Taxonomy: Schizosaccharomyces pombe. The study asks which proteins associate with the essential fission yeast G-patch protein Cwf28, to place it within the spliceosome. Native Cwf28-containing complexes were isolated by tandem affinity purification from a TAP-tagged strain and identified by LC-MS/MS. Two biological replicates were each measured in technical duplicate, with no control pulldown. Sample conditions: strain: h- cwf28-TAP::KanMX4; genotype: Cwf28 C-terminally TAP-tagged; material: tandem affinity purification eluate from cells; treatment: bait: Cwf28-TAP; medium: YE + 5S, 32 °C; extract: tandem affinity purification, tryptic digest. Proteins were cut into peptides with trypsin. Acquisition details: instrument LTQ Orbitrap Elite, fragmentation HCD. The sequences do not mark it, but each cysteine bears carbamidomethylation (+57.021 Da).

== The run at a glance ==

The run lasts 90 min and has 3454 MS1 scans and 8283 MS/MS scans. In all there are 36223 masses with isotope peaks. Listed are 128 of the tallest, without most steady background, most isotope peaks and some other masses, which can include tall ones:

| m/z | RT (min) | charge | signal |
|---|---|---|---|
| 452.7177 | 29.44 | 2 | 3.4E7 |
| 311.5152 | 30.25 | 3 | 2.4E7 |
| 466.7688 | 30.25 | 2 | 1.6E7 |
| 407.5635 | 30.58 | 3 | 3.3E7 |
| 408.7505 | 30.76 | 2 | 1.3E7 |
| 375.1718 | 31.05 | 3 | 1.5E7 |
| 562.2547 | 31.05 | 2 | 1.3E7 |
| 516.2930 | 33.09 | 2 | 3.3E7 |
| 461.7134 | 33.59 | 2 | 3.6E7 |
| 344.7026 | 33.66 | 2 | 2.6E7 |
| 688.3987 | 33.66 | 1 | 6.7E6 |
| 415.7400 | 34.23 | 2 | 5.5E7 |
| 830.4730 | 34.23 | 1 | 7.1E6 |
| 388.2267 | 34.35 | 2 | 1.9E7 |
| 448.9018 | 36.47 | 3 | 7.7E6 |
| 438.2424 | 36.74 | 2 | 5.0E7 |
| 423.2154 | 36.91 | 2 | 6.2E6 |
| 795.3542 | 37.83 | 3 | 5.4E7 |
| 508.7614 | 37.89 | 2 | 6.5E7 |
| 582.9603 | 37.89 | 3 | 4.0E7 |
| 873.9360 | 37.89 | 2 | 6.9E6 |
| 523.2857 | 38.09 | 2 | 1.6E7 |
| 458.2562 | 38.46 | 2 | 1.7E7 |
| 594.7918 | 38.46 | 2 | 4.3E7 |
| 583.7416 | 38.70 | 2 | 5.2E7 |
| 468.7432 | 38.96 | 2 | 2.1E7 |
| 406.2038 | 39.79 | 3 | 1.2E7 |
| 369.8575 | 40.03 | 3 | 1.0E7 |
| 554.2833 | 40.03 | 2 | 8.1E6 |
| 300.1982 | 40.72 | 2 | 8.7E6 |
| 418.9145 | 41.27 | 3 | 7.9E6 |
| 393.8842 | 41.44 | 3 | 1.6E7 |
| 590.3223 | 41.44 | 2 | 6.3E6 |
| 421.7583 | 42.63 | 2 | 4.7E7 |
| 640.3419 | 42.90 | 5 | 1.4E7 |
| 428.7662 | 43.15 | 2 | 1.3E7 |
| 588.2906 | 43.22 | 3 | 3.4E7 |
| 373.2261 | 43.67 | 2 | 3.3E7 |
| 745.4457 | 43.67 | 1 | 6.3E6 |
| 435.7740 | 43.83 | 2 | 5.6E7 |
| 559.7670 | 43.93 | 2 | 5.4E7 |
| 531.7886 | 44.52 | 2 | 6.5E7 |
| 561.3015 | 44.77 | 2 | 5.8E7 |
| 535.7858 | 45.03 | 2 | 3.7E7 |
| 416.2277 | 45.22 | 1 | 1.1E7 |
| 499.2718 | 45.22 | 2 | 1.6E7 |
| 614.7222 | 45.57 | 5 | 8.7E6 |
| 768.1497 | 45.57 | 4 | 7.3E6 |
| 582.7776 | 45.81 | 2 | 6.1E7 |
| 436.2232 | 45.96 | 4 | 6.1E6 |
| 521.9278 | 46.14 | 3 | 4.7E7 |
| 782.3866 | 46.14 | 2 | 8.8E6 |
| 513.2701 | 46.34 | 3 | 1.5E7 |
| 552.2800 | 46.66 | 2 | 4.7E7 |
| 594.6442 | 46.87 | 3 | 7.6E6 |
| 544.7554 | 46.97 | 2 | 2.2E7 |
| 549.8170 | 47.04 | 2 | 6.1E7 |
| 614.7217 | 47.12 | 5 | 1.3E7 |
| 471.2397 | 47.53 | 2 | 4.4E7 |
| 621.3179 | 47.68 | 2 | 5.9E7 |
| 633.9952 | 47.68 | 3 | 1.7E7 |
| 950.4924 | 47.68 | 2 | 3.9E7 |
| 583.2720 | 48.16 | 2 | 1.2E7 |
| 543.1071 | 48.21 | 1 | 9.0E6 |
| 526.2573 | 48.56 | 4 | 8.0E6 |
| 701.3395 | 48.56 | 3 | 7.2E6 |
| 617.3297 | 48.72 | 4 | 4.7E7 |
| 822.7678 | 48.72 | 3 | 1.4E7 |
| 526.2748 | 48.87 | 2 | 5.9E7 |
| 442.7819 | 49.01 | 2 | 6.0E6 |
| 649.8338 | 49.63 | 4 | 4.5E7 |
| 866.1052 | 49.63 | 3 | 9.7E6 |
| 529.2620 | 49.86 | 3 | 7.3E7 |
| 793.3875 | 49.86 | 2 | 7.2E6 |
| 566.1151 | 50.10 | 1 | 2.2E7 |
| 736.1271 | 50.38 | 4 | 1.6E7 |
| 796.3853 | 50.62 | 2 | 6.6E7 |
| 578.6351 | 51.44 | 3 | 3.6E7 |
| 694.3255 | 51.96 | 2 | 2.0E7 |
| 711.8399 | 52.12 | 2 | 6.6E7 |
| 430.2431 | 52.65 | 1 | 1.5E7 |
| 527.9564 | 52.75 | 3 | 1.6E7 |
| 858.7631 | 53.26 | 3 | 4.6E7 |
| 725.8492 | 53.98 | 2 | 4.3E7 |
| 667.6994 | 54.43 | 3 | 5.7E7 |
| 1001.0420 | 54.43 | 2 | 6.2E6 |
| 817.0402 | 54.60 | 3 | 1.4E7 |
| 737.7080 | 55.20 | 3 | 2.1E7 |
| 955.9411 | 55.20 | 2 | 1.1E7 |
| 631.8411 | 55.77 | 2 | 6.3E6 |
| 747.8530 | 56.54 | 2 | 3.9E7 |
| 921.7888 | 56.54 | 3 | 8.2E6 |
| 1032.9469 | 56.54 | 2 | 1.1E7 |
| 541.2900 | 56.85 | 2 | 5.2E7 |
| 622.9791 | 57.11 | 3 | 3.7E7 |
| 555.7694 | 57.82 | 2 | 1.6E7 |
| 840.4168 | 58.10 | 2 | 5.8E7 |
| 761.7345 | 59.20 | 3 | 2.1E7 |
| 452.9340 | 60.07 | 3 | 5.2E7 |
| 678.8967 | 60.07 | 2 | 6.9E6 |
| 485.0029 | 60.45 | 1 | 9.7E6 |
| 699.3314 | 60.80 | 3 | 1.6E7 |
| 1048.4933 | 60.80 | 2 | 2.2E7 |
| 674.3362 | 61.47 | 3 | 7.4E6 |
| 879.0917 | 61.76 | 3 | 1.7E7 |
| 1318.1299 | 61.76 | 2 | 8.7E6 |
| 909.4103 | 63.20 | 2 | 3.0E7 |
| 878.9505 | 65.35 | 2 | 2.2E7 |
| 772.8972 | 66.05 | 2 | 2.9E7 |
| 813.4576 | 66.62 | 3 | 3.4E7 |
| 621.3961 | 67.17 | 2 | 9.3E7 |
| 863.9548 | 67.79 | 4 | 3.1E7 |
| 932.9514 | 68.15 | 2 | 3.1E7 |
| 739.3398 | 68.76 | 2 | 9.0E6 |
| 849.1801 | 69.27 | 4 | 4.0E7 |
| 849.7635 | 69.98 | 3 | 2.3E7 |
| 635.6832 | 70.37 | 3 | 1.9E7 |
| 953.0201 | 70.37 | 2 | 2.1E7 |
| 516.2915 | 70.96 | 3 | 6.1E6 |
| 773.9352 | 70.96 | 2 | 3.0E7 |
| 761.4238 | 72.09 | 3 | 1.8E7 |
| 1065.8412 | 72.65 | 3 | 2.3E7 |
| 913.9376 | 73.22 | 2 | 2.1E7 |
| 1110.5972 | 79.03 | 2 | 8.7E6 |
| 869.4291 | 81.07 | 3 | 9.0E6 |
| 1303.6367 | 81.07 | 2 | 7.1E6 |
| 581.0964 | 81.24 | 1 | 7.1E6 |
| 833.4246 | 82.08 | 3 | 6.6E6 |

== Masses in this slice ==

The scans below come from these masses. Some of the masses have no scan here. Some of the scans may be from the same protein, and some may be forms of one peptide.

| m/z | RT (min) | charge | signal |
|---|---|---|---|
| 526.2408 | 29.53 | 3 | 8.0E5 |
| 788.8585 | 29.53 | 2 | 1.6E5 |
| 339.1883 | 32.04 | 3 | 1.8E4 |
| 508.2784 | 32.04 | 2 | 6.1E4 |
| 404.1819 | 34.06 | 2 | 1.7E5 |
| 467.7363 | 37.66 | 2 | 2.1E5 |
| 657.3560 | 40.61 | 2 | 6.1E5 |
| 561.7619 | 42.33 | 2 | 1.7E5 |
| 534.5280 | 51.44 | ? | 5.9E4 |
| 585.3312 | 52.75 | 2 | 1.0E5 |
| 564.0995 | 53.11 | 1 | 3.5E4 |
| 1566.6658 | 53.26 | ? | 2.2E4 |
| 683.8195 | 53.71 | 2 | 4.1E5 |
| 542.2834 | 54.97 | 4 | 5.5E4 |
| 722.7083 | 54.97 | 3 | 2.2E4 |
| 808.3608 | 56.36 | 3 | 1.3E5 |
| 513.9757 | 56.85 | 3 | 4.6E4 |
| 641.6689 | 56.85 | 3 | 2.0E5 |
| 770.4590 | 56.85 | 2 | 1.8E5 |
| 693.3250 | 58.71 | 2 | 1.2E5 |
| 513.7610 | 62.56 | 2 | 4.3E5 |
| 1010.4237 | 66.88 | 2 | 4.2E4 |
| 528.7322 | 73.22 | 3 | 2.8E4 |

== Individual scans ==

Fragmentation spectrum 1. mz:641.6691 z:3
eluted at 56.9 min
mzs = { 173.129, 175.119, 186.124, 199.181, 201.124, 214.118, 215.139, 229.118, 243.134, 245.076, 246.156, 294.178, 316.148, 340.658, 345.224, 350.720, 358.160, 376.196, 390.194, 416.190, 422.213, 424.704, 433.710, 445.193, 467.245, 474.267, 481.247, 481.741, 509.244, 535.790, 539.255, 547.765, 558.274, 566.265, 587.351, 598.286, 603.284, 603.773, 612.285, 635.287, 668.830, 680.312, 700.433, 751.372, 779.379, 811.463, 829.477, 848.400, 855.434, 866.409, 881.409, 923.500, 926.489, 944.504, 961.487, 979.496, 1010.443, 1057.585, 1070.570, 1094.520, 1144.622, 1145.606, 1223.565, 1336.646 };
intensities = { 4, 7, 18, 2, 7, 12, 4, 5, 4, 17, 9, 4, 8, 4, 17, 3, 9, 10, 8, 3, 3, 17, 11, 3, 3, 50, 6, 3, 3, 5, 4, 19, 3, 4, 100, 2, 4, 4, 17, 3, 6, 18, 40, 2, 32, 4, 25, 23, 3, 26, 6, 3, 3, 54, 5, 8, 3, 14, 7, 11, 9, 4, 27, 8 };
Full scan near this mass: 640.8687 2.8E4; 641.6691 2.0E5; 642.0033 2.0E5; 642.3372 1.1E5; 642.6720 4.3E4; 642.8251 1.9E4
Assignment: NVAHSGNVSLDEIIEVAR, probability 99%
Source protein: Large ribosomal subunit protein uL11A (rpl1201, P0CT83)
Interpreted peaks:
587.35,y5
944.50,y8
474.27,y4
700.43,y6
779.38,b8
1223.57,b12
866.41,b9
829.48,y7
848.40,b9-H2O
547.77,b11++
186.12,a2
680.31,b7
345.22,y3
245.08,int(DE)
612.29,b12++
424.70,b9-H2O++
1057.59,y9
214.12,b2
1094.52,b11
433.71,b9++
1144.62,y10
358.16,int(LDE)
246.16,y2
979.50,b10
390.19,b8++
1336.65,b13
316.15,int(SLD)
201.12,int(SL)
175.12,y1
481.25,b10-H2O++
668.83,b13++
229.12,int(LD)
961.49,b10-H2O
603.77,b12-NH3++
811.46,y7-H2O
603.28,b12-H2O++
173.13,int(SL-CO)
566.27,b6
294.18,y5++
340.66,b7++
243.13,int(EI)
215.14,int(EI-CO)
539.26,b11-NH3++
422.21,b4
926.49,y8-H2O
350.72,y6++
445.19,int(SLDE)
509.24,b5
481.74,b10-NH3++

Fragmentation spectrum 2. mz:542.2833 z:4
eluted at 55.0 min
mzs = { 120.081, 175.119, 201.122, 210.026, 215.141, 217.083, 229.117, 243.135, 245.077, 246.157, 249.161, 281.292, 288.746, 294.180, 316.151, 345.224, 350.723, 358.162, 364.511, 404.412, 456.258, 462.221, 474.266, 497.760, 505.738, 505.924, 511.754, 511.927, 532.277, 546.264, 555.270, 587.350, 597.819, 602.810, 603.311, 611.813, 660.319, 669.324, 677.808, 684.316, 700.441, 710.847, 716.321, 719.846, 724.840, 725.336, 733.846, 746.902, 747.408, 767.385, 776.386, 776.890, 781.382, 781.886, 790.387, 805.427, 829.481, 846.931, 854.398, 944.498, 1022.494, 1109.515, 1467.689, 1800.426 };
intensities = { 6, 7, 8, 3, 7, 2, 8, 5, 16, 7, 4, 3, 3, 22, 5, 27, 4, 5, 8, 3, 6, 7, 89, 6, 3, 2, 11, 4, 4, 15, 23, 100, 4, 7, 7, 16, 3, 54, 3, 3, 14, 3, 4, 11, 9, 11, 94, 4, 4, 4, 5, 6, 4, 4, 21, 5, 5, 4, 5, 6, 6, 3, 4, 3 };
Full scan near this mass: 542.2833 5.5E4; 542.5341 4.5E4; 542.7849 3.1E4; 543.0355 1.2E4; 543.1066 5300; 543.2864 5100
Compared with scan 1, this peptide measures about 243.12 Da heavier. Recurring here: that scan's y3, y4, y5, y5++, y6, y6++, y7 and y8. Shifted by that mass, divided by the ion's charge: scan 1's b7++ to 462.22 (b9++ here), b8 to 1022.49 (b10 here), b8++ to 511.75 (b10++ here), b9++ to 555.27 (b11++ here), b11++ to 669.32 (b13++ here).
Assignment: DKNVAHSGNVSLDEIIEVAR, probability 99%
Source protein: Large ribosomal subunit protein uL11A (rpl1201, P0CT83)
Interpreted peaks:
587.35,y5
733.85,b14++
474.27,y4
669.32,b13++
345.22,y3
555.27,b11++
294.18,y5++
790.39,b15++
611.81,b12++
245.08,int(DE)
546.26,b11-H2O++
700.44,y6
511.75,b10++
725.34,b14-NH3++
724.84,b14-H2O++
229.12,int(LD)
201.12,int(SL)
246.16,y2
603.31,b12-H2O++ iso1
175.12,y1
215.14,int(EI-CO)
462.22,b9++
602.81,b12-H2O++
944.50,y8
1022.49,b10
456.26,y4-H2O
829.48,y7
358.16,int(LDE)
243.14,int(EI)
316.15,int(SLD)
781.89,b15-NH3++
350.72,y6++
781.38,b15-H2O++
846.93,b16++
660.32,b13-H2O++
217.08,int(DE-CO)

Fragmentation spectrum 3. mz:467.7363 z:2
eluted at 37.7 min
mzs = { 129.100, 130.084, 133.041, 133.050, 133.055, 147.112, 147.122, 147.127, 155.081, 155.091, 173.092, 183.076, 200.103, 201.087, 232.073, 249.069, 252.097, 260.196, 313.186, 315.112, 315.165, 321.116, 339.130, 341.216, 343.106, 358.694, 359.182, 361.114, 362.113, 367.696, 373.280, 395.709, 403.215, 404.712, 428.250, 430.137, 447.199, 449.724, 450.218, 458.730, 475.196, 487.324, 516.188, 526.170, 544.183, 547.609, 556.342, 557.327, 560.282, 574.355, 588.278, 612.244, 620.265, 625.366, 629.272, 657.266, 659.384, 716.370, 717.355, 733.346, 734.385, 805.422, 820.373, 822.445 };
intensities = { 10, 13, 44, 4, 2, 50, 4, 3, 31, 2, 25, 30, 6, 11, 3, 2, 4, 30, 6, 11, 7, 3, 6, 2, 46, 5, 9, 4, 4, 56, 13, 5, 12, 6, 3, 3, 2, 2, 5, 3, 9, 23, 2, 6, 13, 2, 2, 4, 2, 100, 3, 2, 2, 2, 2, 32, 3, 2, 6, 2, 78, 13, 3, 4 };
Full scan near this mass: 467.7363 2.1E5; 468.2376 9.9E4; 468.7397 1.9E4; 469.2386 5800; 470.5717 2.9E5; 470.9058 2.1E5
Assignment: EACSNLLK, probability 99%
Source protein: Uncharacterized J domain-containing protein C4H3.01 (SPAC4H3.01, Q10209)
Interpreted peaks:
574.36,y5
734.39,y6
367.70,y6++
147.11,y1
343.11,b3-H2O
657.27,b6-H2O
183.08,b2-H2O
260.20,y2
173.09,a2
487.32,y4
544.18,b5-H2O
130.08,y1-NH3
805.42,y7
373.28,y3
403.22,y7++
201.09,b2
475.20,int(CSNL)
359.18,y6-NH3++
315.17,int(SNL)
717.36,y6-NH3
358.69,y6-H2O++
362.11,int(CSN)
557.33,y5-NH3
361.11,b3
428.25,int(SNLL)
430.14,b4-H2O
232.07,int(AC)
458.73,precursor-H2O++
341.22,int(NLL)
556.34,y5-H2O
716.37,y6-H2O

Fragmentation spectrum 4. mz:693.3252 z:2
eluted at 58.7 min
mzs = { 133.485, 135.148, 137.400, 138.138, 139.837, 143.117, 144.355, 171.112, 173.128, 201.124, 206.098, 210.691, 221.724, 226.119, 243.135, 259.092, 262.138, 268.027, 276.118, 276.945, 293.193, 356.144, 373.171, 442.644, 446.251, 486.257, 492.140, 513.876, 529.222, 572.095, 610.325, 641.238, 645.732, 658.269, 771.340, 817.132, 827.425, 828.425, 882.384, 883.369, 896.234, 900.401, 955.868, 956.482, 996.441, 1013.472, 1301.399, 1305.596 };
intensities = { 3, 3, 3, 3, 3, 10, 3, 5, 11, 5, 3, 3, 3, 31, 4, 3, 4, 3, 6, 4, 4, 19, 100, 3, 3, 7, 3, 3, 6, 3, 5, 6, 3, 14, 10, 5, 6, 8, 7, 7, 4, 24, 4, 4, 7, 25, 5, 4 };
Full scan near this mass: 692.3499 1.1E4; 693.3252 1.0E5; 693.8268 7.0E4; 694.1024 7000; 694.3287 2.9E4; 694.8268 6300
Assignment: EIDNGEIEIPQE, probability 99%
Source protein: Large ribosomal subunit protein uL11A (rpl1201, P0CT83)
Interpreted peaks:
373.17,y3
226.12,int(PQ)
1013.47,b9
900.40,b8
356.14,y3-NH3
658.27,b6
771.34,b7
486.26,y4
882.38,b8-H2O
996.44,b9-NH3
883.37,b8-NH3
276.12,y2
529.22,b5
641.24,b6-NH3
243.14,b2
259.09,y2-NH3

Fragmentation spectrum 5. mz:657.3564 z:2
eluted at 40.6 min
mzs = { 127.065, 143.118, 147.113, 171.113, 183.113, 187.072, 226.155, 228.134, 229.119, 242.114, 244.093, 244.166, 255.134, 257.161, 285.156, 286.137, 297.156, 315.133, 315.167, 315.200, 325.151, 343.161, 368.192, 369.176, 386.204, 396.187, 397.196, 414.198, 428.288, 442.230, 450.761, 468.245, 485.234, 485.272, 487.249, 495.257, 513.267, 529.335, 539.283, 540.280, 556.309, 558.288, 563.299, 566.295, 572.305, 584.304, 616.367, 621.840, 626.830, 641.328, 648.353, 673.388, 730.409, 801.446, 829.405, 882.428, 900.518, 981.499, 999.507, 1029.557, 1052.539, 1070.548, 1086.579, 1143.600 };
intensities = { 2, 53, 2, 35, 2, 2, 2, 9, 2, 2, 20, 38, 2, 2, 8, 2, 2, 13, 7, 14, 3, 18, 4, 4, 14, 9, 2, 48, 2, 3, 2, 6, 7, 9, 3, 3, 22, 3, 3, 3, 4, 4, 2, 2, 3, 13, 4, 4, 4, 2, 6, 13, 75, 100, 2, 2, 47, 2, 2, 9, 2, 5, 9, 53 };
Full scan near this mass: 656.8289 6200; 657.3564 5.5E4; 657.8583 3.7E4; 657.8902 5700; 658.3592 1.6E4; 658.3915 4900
Assignment: AVGGEVAGGSTLAPK, probability 99%
Source protein: Large ribosomal subunit protein uL11A (rpl1201, P0CT83)
Interpreted peaks:
801.45,y9
730.41,y8
1143.60,y13
143.12,a2
414.20,b5
900.52,y10
244.17,y2
171.11,b2
513.27,b6
244.09,int(GGE)
343.16,int(VGGE)
386.20,a5
315.20,y3
673.39,y7
584.30,b7
396.19,b5-H2O
228.13,b3
485.27,a6
1029.56,y11
1086.58,y12
285.16,b4
648.35,precursor-H2O++
1070.55,b13
621.84,y14++
556.31,a7
616.37,y6
495.26,b6-H2O
572.31,y13++
529.34,y5
999.51,b12
450.76,y10++
226.16,y2-H2O
147.11,y1
563.30,y13-H2O++
229.12,int(EV)
428.29,y4
257.16,a4
641.33,b8
1052.54,b13-H2O
187.07,int(GE)
566.30,b7-H2O
981.50,b12-H2O

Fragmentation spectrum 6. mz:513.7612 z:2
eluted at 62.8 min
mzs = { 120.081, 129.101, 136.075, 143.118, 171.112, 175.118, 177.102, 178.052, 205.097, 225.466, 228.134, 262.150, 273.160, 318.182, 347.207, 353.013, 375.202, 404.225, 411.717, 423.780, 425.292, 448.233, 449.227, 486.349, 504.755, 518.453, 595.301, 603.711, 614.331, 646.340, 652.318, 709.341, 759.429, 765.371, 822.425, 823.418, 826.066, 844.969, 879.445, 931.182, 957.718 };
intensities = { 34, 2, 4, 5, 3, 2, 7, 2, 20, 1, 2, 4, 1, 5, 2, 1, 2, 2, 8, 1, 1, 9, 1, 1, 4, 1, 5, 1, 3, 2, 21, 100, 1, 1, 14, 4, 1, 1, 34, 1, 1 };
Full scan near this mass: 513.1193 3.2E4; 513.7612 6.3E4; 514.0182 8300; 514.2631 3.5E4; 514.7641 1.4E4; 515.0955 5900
Assignment: FGIGGFWSR, probability 99%
Source protein: Uncharacterized J domain-containing protein C4H3.01 (SPAC4H3.01, Q10209)
Interpreted peaks:
709.34,y6
879.45,y8
120.08,imm. F
652.32,y5
205.10,b2
822.43,y7
448.23,y3
411.72,y7++
177.10,a2
595.30,y4
318.18,b3
143.12,int(GI-CO)
504.76,precursor-H2O++
262.15,y2
171.11,int(GI)
228.13,int(GIG)
175.12,y1
375.20,b4
347.21,a4
765.37,b7

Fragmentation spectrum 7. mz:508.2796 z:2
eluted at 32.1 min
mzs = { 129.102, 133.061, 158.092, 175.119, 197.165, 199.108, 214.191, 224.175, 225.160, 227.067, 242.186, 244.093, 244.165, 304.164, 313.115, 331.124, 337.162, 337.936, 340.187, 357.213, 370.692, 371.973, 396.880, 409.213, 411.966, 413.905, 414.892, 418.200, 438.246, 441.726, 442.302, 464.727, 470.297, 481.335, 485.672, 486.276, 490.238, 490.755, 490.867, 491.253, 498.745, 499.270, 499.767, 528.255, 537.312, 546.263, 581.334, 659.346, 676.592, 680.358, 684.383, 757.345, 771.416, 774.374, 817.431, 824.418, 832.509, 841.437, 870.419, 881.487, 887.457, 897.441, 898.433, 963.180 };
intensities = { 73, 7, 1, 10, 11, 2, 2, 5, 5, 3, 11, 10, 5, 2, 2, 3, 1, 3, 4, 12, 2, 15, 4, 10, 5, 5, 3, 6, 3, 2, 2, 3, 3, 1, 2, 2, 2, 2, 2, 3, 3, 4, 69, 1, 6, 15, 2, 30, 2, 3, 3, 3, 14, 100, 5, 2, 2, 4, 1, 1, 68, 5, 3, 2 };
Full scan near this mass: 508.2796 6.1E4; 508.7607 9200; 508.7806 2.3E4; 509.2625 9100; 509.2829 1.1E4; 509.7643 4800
Assignment: KLDIQNER, probability 99%
Source protein: Serine/threonine-protein phosphatase 2B catalytic subunit (ppb1, Q12705)
Interpreted peaks:
774.37,y6
499.77,precursor-NH3++
887.46,y7
659.35,y5
546.26,y4
357.21,b3
242.19,b2
175.12,y1
244.09,int(NE)
418.20,y3
224.18,b2-H2O
225.16,b2-NH3
841.44,b7
499.27,precursor-H2O++
340.19,b3-NH3
470.30,b4
757.35,y6-NH3
442.30,a4
214.19,a2
304.16,y2
581.33,b5-NH3
824.42,b7-NH3
528.26,y4-H2O
158.09,y1-NH3

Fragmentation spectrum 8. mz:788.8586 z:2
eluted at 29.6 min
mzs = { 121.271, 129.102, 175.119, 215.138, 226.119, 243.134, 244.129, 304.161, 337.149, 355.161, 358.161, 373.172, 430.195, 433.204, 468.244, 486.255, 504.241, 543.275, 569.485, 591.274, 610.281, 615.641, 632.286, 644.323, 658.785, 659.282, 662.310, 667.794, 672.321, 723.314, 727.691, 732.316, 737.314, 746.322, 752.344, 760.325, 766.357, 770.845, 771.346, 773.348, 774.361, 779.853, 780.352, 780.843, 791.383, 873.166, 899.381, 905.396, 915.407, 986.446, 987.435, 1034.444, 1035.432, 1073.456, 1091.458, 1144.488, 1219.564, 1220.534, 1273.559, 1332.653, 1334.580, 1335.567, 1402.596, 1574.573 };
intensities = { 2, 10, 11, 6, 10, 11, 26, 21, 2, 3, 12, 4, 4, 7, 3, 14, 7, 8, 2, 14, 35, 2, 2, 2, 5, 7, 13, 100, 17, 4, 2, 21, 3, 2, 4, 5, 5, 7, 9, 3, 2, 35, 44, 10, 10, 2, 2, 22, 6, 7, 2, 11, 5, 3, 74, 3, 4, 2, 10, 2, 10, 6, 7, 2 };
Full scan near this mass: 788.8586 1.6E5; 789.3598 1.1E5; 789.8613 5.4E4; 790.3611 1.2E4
Assignment: LEDKGEDQASAEER, probability 99%
Source protein: Uncharacterized J domain-containing protein C4H3.01 (SPAC4H3.01, Q10209)
Interpreted peaks:
667.79,y12++
1091.46,y10
780.35,precursor-NH3++
779.85,precursor-H2O++
610.28,y11++
244.13,int(DK)
905.40,y8
304.16,y2
732.32,y13++
672.32,b6
591.27,y5
486.26,b4
662.31,y6
358.16,b3
175.12,y1
243.13,b2
1034.44,y9
1273.56,b12
1334.58,y12
543.28,b5
1402.60,b13
986.45,b9
433.20,y3
504.24,y4
659.28,y12-NH3++
215.14,a2
915.41,b8
658.79,y12-H2O++
1219.56,y11
430.20,int(EDKG)
373.17,int(EDK)
723.31,y13-H2O++
773.35,y7-NH3
468.24,b4-H2O
355.16,int(EDK-H2O)
644.32,a6

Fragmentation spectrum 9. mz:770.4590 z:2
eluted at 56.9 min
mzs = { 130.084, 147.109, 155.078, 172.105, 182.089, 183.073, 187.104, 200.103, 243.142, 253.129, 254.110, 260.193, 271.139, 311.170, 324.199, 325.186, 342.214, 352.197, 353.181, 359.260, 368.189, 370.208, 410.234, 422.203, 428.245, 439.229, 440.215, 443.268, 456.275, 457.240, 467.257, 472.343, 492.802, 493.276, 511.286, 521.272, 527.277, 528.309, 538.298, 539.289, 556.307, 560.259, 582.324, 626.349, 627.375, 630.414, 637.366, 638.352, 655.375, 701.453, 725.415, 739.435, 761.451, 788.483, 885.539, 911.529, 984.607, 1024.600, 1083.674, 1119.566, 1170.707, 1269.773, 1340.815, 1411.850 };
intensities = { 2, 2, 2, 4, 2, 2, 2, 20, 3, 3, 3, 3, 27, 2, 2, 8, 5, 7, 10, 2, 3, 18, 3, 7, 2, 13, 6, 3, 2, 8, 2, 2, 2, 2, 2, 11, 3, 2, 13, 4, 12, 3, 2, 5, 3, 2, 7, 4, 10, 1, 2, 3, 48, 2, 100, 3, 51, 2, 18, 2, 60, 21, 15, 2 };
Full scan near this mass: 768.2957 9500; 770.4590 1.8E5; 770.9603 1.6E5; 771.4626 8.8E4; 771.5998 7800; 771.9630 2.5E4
Assignment: QAAVSVVPSASALVIK, probability 99%
Source protein: Large ribosomal subunit protein uL11A (rpl1201, P0CT83)
Interpreted peaks:
885.54,y9
1170.71,y12
984.61,y10
761.45,precursor-H2O++
271.14,b3
1269.77,y13
200.10,b2
370.21,b4
1083.67,y11
1340.82,y14
439.23,b5-H2O
538.30,b6-H2O
556.31,b6
353.18,b4-NH3
655.38,b7
457.24,b5
352.20,b4-H2O
637.37,b7-H2O
440.22,b5-NH3
342.21,a4
172.11,a2
638.35,b7-NH3
253.13,b3-H2O
260.19,y2
443.27,y9++
254.11,b3-NH3
243.14,a3
788.48,y8
359.26,y3
183.07,b2-NH3
1411.85,y15
492.80,y10++
472.34,y4
130.08,y1-NH3
528.31,a6
630.41,y6
701.45,y7

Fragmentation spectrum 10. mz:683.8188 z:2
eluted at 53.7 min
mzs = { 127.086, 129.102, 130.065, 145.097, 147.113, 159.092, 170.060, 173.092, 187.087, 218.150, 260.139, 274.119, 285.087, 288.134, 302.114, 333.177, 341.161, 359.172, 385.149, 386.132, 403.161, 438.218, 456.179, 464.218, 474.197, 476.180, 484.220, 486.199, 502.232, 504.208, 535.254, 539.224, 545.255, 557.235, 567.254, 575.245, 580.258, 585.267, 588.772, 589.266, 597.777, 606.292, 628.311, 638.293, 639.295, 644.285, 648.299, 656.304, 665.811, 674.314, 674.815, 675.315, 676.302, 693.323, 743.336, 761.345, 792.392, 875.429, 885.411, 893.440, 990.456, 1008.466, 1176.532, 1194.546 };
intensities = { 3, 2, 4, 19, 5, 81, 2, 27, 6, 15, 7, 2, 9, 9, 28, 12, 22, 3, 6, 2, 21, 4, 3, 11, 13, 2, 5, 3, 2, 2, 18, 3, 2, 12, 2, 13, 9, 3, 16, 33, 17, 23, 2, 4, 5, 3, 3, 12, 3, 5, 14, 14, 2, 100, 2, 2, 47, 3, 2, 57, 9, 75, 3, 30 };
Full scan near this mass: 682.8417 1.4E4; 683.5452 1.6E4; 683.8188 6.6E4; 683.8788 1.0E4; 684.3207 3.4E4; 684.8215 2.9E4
Assignment: ATWDTVSAAMDAK, probability 99%
Source protein: Uncharacterized J domain-containing protein C4H3.01 (SPAC4H3.01, Q10209)
Interpreted peaks:
693.32,y7
159.09,imm. W
1008.47,y10
893.44,y9
792.39,y8
589.27,y6-NH3
1194.55,y11
302.11,int(WD)
173.09,b2
606.29,y6
341.16,b3-H2O
403.16,int(TWD)
145.10,a2
535.25,y5
597.78,y11++
588.77,y11-H2O++
218.15,y2
675.32,precursor-H2O++ iso1
674.82,precursor-H2O++
575.25,b5
474.20,b4
333.18,y3
656.30,b6-H2O
557.24,b5-H2O
464.22,y4
288.13,int(TW)
990.46,y10-H2O
260.14,int(TW-CO)
385.15,int(TWD-H2O)
639.30,y12-H2O++
147.11,y1
674.31,b6
438.22,y9-H2O++
359.17,b3
1176.53,y11-H2O
875.43,y9-H2O
648.30,y12++
274.12,int(WD-CO)
504.21,int(TWDT)
676.30,y7-NH3
502.23,int(WDTV)
885.41,b9-H2O
761.35,b7
129.10,y1-H2O
743.34,b7-H2O

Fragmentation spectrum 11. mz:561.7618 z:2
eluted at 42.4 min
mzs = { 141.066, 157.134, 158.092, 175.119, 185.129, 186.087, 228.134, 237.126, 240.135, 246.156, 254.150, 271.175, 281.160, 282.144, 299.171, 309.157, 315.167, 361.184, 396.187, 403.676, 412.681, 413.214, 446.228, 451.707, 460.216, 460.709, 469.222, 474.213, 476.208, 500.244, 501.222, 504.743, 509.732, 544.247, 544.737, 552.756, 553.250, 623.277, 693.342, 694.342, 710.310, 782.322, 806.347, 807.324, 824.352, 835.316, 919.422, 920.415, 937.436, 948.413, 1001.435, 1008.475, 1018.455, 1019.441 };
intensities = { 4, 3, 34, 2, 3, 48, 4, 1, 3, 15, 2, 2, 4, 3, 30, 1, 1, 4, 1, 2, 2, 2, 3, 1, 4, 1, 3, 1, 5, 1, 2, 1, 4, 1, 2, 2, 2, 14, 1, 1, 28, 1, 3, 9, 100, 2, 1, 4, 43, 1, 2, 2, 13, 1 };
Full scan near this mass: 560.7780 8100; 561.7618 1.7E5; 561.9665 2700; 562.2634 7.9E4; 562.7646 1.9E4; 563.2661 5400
Assignment: NAINSFDDAR, probability 99%
Source protein: Serine/threonine-protein phosphatase 2B catalytic subunit (ppb1, Q12705)
Interpreted peaks:
824.35,y7
186.09,b2
937.44,y8
158.09,a2
299.17,b3
710.31,y6
246.16,y2
623.28,y5
807.32,y7-NH3
476.21,y4
920.42,y8-NH3
228.13,int(IN)
361.18,y3
460.22,y8-H2O++
281.16,b3-H2O
469.22,y8++
157.13,int(AI-CO)
185.13,int(AI)
806.35,y7-H2O
282.14,b3-NH3
271.18,a3
552.76,precursor-H2O++
1008.48,y9
403.68,y7-H2O++
413.21,b4
553.25,precursor-NH3++
412.68,y7++
175.12,y1
315.17,int(INS)
500.24,b5
948.41,b9
396.19,b4-NH3
460.71,y8-NH3++
919.42,y8-H2O
504.74,y9++

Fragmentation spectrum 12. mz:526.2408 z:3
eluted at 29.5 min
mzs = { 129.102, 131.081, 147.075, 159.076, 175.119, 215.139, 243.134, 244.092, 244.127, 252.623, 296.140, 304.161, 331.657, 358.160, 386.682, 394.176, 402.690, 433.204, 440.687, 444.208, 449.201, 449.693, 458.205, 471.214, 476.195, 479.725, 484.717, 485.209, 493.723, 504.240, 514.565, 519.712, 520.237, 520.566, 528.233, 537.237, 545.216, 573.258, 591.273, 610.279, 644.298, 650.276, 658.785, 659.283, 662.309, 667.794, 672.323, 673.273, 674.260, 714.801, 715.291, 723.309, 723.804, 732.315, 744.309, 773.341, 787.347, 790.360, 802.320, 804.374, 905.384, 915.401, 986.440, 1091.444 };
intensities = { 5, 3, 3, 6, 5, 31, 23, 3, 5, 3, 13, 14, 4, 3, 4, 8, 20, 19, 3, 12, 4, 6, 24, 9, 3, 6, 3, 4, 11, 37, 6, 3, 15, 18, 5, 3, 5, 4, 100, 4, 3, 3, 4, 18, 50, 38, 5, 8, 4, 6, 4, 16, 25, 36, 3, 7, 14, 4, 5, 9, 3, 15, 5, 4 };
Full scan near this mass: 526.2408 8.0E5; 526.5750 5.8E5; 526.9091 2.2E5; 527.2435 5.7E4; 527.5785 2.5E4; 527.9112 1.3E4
Same neutral mass as scan 8, in a different charge state and at about the same time. Recurring here: that scan's y4, y5, y6, y8, y10, y11++, y12++ and y13++.
Assignment: LEDKGEDQASAEER, probability 99%
Source protein: Uncharacterized J domain-containing protein C4H3.01 (SPAC4H3.01, Q10209)
Interpreted peaks:
591.27,y5
662.31,y6
667.79,y12++
504.24,y4
732.32,y13++
215.14,a2
723.80,y13-NH3++
458.21,b8++
243.13,b2
433.20,y3
520.57,precursor-NH3+++
659.28,y12-NH3++
723.31,y13-H2O++
520.24,precursor-H2O+++
915.40,b8
787.35,b7
304.16,y2
296.14,y5++
493.72,b9++
394.18,b7++
773.34,y7-NH3
449.69,b8-NH3++
159.08,int(AS)
244.13,int(DK)
175.12,y1
672.32,b6
528.23,b10-H2O++
986.44,b9
658.79,y12-H2O++
449.20,b8-H2O++
485.21,b9-NH3++
1091.44,y10
610.28,y11++
790.36,y7
386.68,y7-H2O++
331.66,y6++
573.26,y5-H2O
644.30,y6-H2O
537.24,b10++
244.09,int(DQ)
358.16,b3
905.38,y8
484.72,b9-H2O++
131.08,int(AS-CO)
252.62,y4++

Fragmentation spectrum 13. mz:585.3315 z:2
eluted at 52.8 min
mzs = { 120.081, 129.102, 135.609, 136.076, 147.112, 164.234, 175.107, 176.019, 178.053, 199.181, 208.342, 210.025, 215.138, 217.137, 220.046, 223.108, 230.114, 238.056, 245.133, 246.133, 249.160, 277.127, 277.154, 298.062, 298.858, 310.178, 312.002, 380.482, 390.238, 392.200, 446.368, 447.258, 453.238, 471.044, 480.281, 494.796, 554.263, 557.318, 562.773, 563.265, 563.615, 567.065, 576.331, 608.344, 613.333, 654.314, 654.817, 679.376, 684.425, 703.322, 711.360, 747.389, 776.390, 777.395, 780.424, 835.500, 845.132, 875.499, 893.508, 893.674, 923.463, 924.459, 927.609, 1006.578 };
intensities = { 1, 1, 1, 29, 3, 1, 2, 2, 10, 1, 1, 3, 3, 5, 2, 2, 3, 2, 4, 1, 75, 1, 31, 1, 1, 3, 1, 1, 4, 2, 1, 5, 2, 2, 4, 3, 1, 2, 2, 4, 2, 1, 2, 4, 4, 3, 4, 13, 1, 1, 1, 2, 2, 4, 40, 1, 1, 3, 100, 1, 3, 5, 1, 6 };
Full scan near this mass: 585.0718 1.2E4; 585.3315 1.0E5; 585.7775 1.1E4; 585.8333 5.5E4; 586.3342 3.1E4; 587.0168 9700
Assignment: YILTAQGLYK, probability 99%
Source protein: Casein kinase II subunit beta (ckb1, P40232)
Interpreted peaks:
893.51,y8
249.16,a2
780.42,y7
277.15,b2
136.08,imm. Y
679.38,y6
447.26,y8++
608.34,y5
480.28,y4
390.24,b3
875.50,y8-H2O
147.11,y1
494.80,y9-H2O++
310.18,y2
215.14,int(LT)
576.33,precursor-H2O++
129.10,y1-H2O

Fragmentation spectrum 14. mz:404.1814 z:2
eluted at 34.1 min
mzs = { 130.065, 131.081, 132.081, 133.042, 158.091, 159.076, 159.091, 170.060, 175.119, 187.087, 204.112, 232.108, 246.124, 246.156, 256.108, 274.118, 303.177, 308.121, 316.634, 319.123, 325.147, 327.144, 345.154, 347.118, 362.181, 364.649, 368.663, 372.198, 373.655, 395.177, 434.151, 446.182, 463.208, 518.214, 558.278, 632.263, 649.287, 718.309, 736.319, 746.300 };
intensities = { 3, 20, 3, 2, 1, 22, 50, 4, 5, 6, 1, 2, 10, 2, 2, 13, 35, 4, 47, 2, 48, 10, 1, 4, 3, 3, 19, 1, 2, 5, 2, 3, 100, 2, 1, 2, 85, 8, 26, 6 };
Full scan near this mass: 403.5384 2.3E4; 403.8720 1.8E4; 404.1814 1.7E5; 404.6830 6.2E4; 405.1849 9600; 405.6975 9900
Assignment: ASWCGAR, probability 99%
Source protein: Uncharacterized J domain-containing protein C4H3.01 (SPAC4H3.01, Q10209)
Interpreted peaks:
463.21,y4
649.29,y5
159.09,imm. W
325.15,y5++
316.63,y5-NH3++
303.18,y3
736.32,y6
159.08,b2
131.08,a2
368.66,y6++
274.12,int(SW)
327.14,b3-H2O
246.12,int(SW-CO)
718.31,y6-H2O
395.18,precursor-H2O++
175.12,y1
347.12,int(WC)
446.18,y4-NH3
256.11,int(SW-H2O)
232.11,y4++
319.12,int(WC-CO)
632.26,y5-NH3
246.16,y2
133.04,imm. C(cam)
434.15,int(SWC)
345.15,b3
158.09,y1-NH3

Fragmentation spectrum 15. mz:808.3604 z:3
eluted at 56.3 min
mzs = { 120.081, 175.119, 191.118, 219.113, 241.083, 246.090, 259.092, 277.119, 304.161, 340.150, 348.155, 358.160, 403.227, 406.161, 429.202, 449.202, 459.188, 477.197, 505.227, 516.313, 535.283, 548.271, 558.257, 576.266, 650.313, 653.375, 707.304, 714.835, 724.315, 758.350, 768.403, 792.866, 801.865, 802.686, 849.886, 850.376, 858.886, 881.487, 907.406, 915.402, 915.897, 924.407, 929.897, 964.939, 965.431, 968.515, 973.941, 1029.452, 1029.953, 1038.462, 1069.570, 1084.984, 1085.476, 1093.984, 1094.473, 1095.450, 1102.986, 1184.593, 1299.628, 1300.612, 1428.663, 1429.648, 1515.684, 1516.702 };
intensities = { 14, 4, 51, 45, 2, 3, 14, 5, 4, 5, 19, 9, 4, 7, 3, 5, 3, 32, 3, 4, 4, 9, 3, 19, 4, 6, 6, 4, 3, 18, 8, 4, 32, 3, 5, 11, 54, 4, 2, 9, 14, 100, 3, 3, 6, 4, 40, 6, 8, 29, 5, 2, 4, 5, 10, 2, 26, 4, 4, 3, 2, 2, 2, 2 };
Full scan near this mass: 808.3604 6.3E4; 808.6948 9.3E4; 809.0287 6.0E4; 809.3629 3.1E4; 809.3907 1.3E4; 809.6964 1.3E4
Assignment: AFEEVMNSSEDDTSIDHLVER, probability 99%
Source protein: Serine/threonine-protein phosphatase 2B catalytic subunit (ppb1, Q12705)
Interpreted peaks:
924.41,y16++
858.89,y15++
191.12,a2
219.11,b2
973.94,y17++
477.20,b4
801.87,y14++
1038.46,y18++
1102.99,y19++
348.16,b3
576.27,b5
758.35,y13++
259.09,int(EE)
915.90,y16-NH3++
120.08,imm. F
850.38,y15-NH3++
1094.47,y19-NH3++
358.16,int(EEV)
548.27,a5
915.40,y16-H2O++
1029.95,y18-NH3++
768.40,y6
406.16,int(FEE)
965.43,y17-NH3++
1029.45,y18-H2O++
707.30,b6
653.38,y5
277.12,int(FE)
1093.98,y19-H2O++
449.20,a4
849.89,y15-H2O++
340.15,int(EEV-H2O)
1069.57,y9
403.23,y3
714.84,y12++
968.52,y8
304.16,y2
792.87,y14-H2O++
650.31,y11++
175.12,y1
516.31,y4
1184.59,y10
535.28,y9++
881.49,y7
1299.63,y11
505.23,int(FEEV)
802.69,precursor-NH3+++
964.94,y17-H2O++
246.09,int(MN)
558.26,b5-H2O
459.19,b4-H2O
1428.66,y12
1515.68,y13
241.08,int(EE-H2O)

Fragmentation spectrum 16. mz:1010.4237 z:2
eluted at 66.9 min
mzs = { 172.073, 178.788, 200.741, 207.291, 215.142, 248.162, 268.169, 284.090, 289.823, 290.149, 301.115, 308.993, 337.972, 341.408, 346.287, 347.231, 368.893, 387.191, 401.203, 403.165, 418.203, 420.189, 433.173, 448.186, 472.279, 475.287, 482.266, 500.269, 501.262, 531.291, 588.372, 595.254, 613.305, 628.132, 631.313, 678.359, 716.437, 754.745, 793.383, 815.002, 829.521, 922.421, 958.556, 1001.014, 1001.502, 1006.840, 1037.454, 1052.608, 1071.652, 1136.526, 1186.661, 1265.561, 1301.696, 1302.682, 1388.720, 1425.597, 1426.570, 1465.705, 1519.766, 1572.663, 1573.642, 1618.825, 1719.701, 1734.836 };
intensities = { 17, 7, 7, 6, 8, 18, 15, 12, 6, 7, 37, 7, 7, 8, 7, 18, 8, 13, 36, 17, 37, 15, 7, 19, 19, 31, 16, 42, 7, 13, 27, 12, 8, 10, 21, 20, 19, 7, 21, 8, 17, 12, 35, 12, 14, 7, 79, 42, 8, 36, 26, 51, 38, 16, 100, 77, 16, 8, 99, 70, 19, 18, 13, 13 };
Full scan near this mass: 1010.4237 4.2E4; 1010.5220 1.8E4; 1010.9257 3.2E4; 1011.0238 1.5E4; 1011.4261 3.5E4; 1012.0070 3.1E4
Assignment: GNEFFCEVDEDFIQDR, probability 99%
Source protein: Casein kinase II subunit beta (ckb1, P40232)
Interpreted peaks:
1037.45,y8
1425.60,y11
1572.66,y12
1265.56,y10
418.20,y3
301.12,b3
1136.53,y9
793.38,y6
678.36,y5
448.19,b4
172.07,b2
420.19,a4
531.29,y4
1719.70,y13
922.42,y7
284.09,b3-NH3
595.25,b5
290.15,y2

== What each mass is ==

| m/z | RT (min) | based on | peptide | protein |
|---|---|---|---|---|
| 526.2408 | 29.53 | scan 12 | LEDKGEDQASAEER | SPAC4H3.01 |
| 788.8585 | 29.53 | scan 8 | LEDKGEDQASAEER | SPAC4H3.01 |
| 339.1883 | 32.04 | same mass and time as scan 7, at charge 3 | KLDIQNER | ppb1 |
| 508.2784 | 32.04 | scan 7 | KLDIQNER | ppb1 |
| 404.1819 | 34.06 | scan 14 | ASWCGAR | SPAC4H3.01 |
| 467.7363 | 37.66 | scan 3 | EACSNLLK | SPAC4H3.01 |
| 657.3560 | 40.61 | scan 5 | AVGGEVAGGSTLAPK | rpl1201 |
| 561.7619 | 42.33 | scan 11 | NAINSFDDAR | ppb1 |
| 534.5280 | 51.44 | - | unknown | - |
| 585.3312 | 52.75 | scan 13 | YILTAQGLYK | ckb1 |
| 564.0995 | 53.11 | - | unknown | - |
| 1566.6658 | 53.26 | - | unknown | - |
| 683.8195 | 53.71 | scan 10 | ATWDTVSAAMDAK | SPAC4H3.01 |
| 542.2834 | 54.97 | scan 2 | DKNVAHSGNVSLDEIIEVAR | rpl1201 |
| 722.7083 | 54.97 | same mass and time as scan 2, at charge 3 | DKNVAHSGNVSLDEIIEVAR | rpl1201 |
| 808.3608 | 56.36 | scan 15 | AFEEVMNSSEDDTSIDHLVER | ppb1 |
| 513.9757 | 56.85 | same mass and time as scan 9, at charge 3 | QAAVSVVPSASALVIK | rpl1201 |
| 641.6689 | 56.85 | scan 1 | NVAHSGNVSLDEIIEVAR | rpl1201 |
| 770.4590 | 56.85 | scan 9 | QAAVSVVPSASALVIK | rpl1201 |
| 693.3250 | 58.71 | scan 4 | EIDNGEIEIPQE | rpl1201 |
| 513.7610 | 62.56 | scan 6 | FGIGGFWSR | SPAC4H3.01 |
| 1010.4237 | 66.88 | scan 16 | GNEFFCEVDEDFIQDR | ckb1 |
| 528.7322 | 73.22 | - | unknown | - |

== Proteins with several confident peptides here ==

- Scans 1, 2, 4, 5 and 9: 5 peptides of Large ribosomal subunit protein uL11A (rpl1201, P0CT83). These scans cover residues 17-31, 68-83, 95-114 and 154-165 of its 165 residues.
- Scans 3, 6, 8, 10, 12 and 14: 5 peptides of Uncharacterized J domain-containing protein C4H3.01 (SPAC4H3.01, Q10209). These scans cover residues 245-253, 263-275, 284-297, 311-317 and 326-333 of its 392 residues.
- Scans 7, 11 and 15: 3 peptides of Serine/threonine-protein phosphatase 2B catalytic subunit (ppb1, Q12705). These scans cover residues 494-511 and 526-546 of its 554 residues.
- Scans 13 and 16: 2 peptides of Casein kinase II subunit beta (ckb1, P40232). These scans cover residues 25-40 and 91-100 of its 231 residues.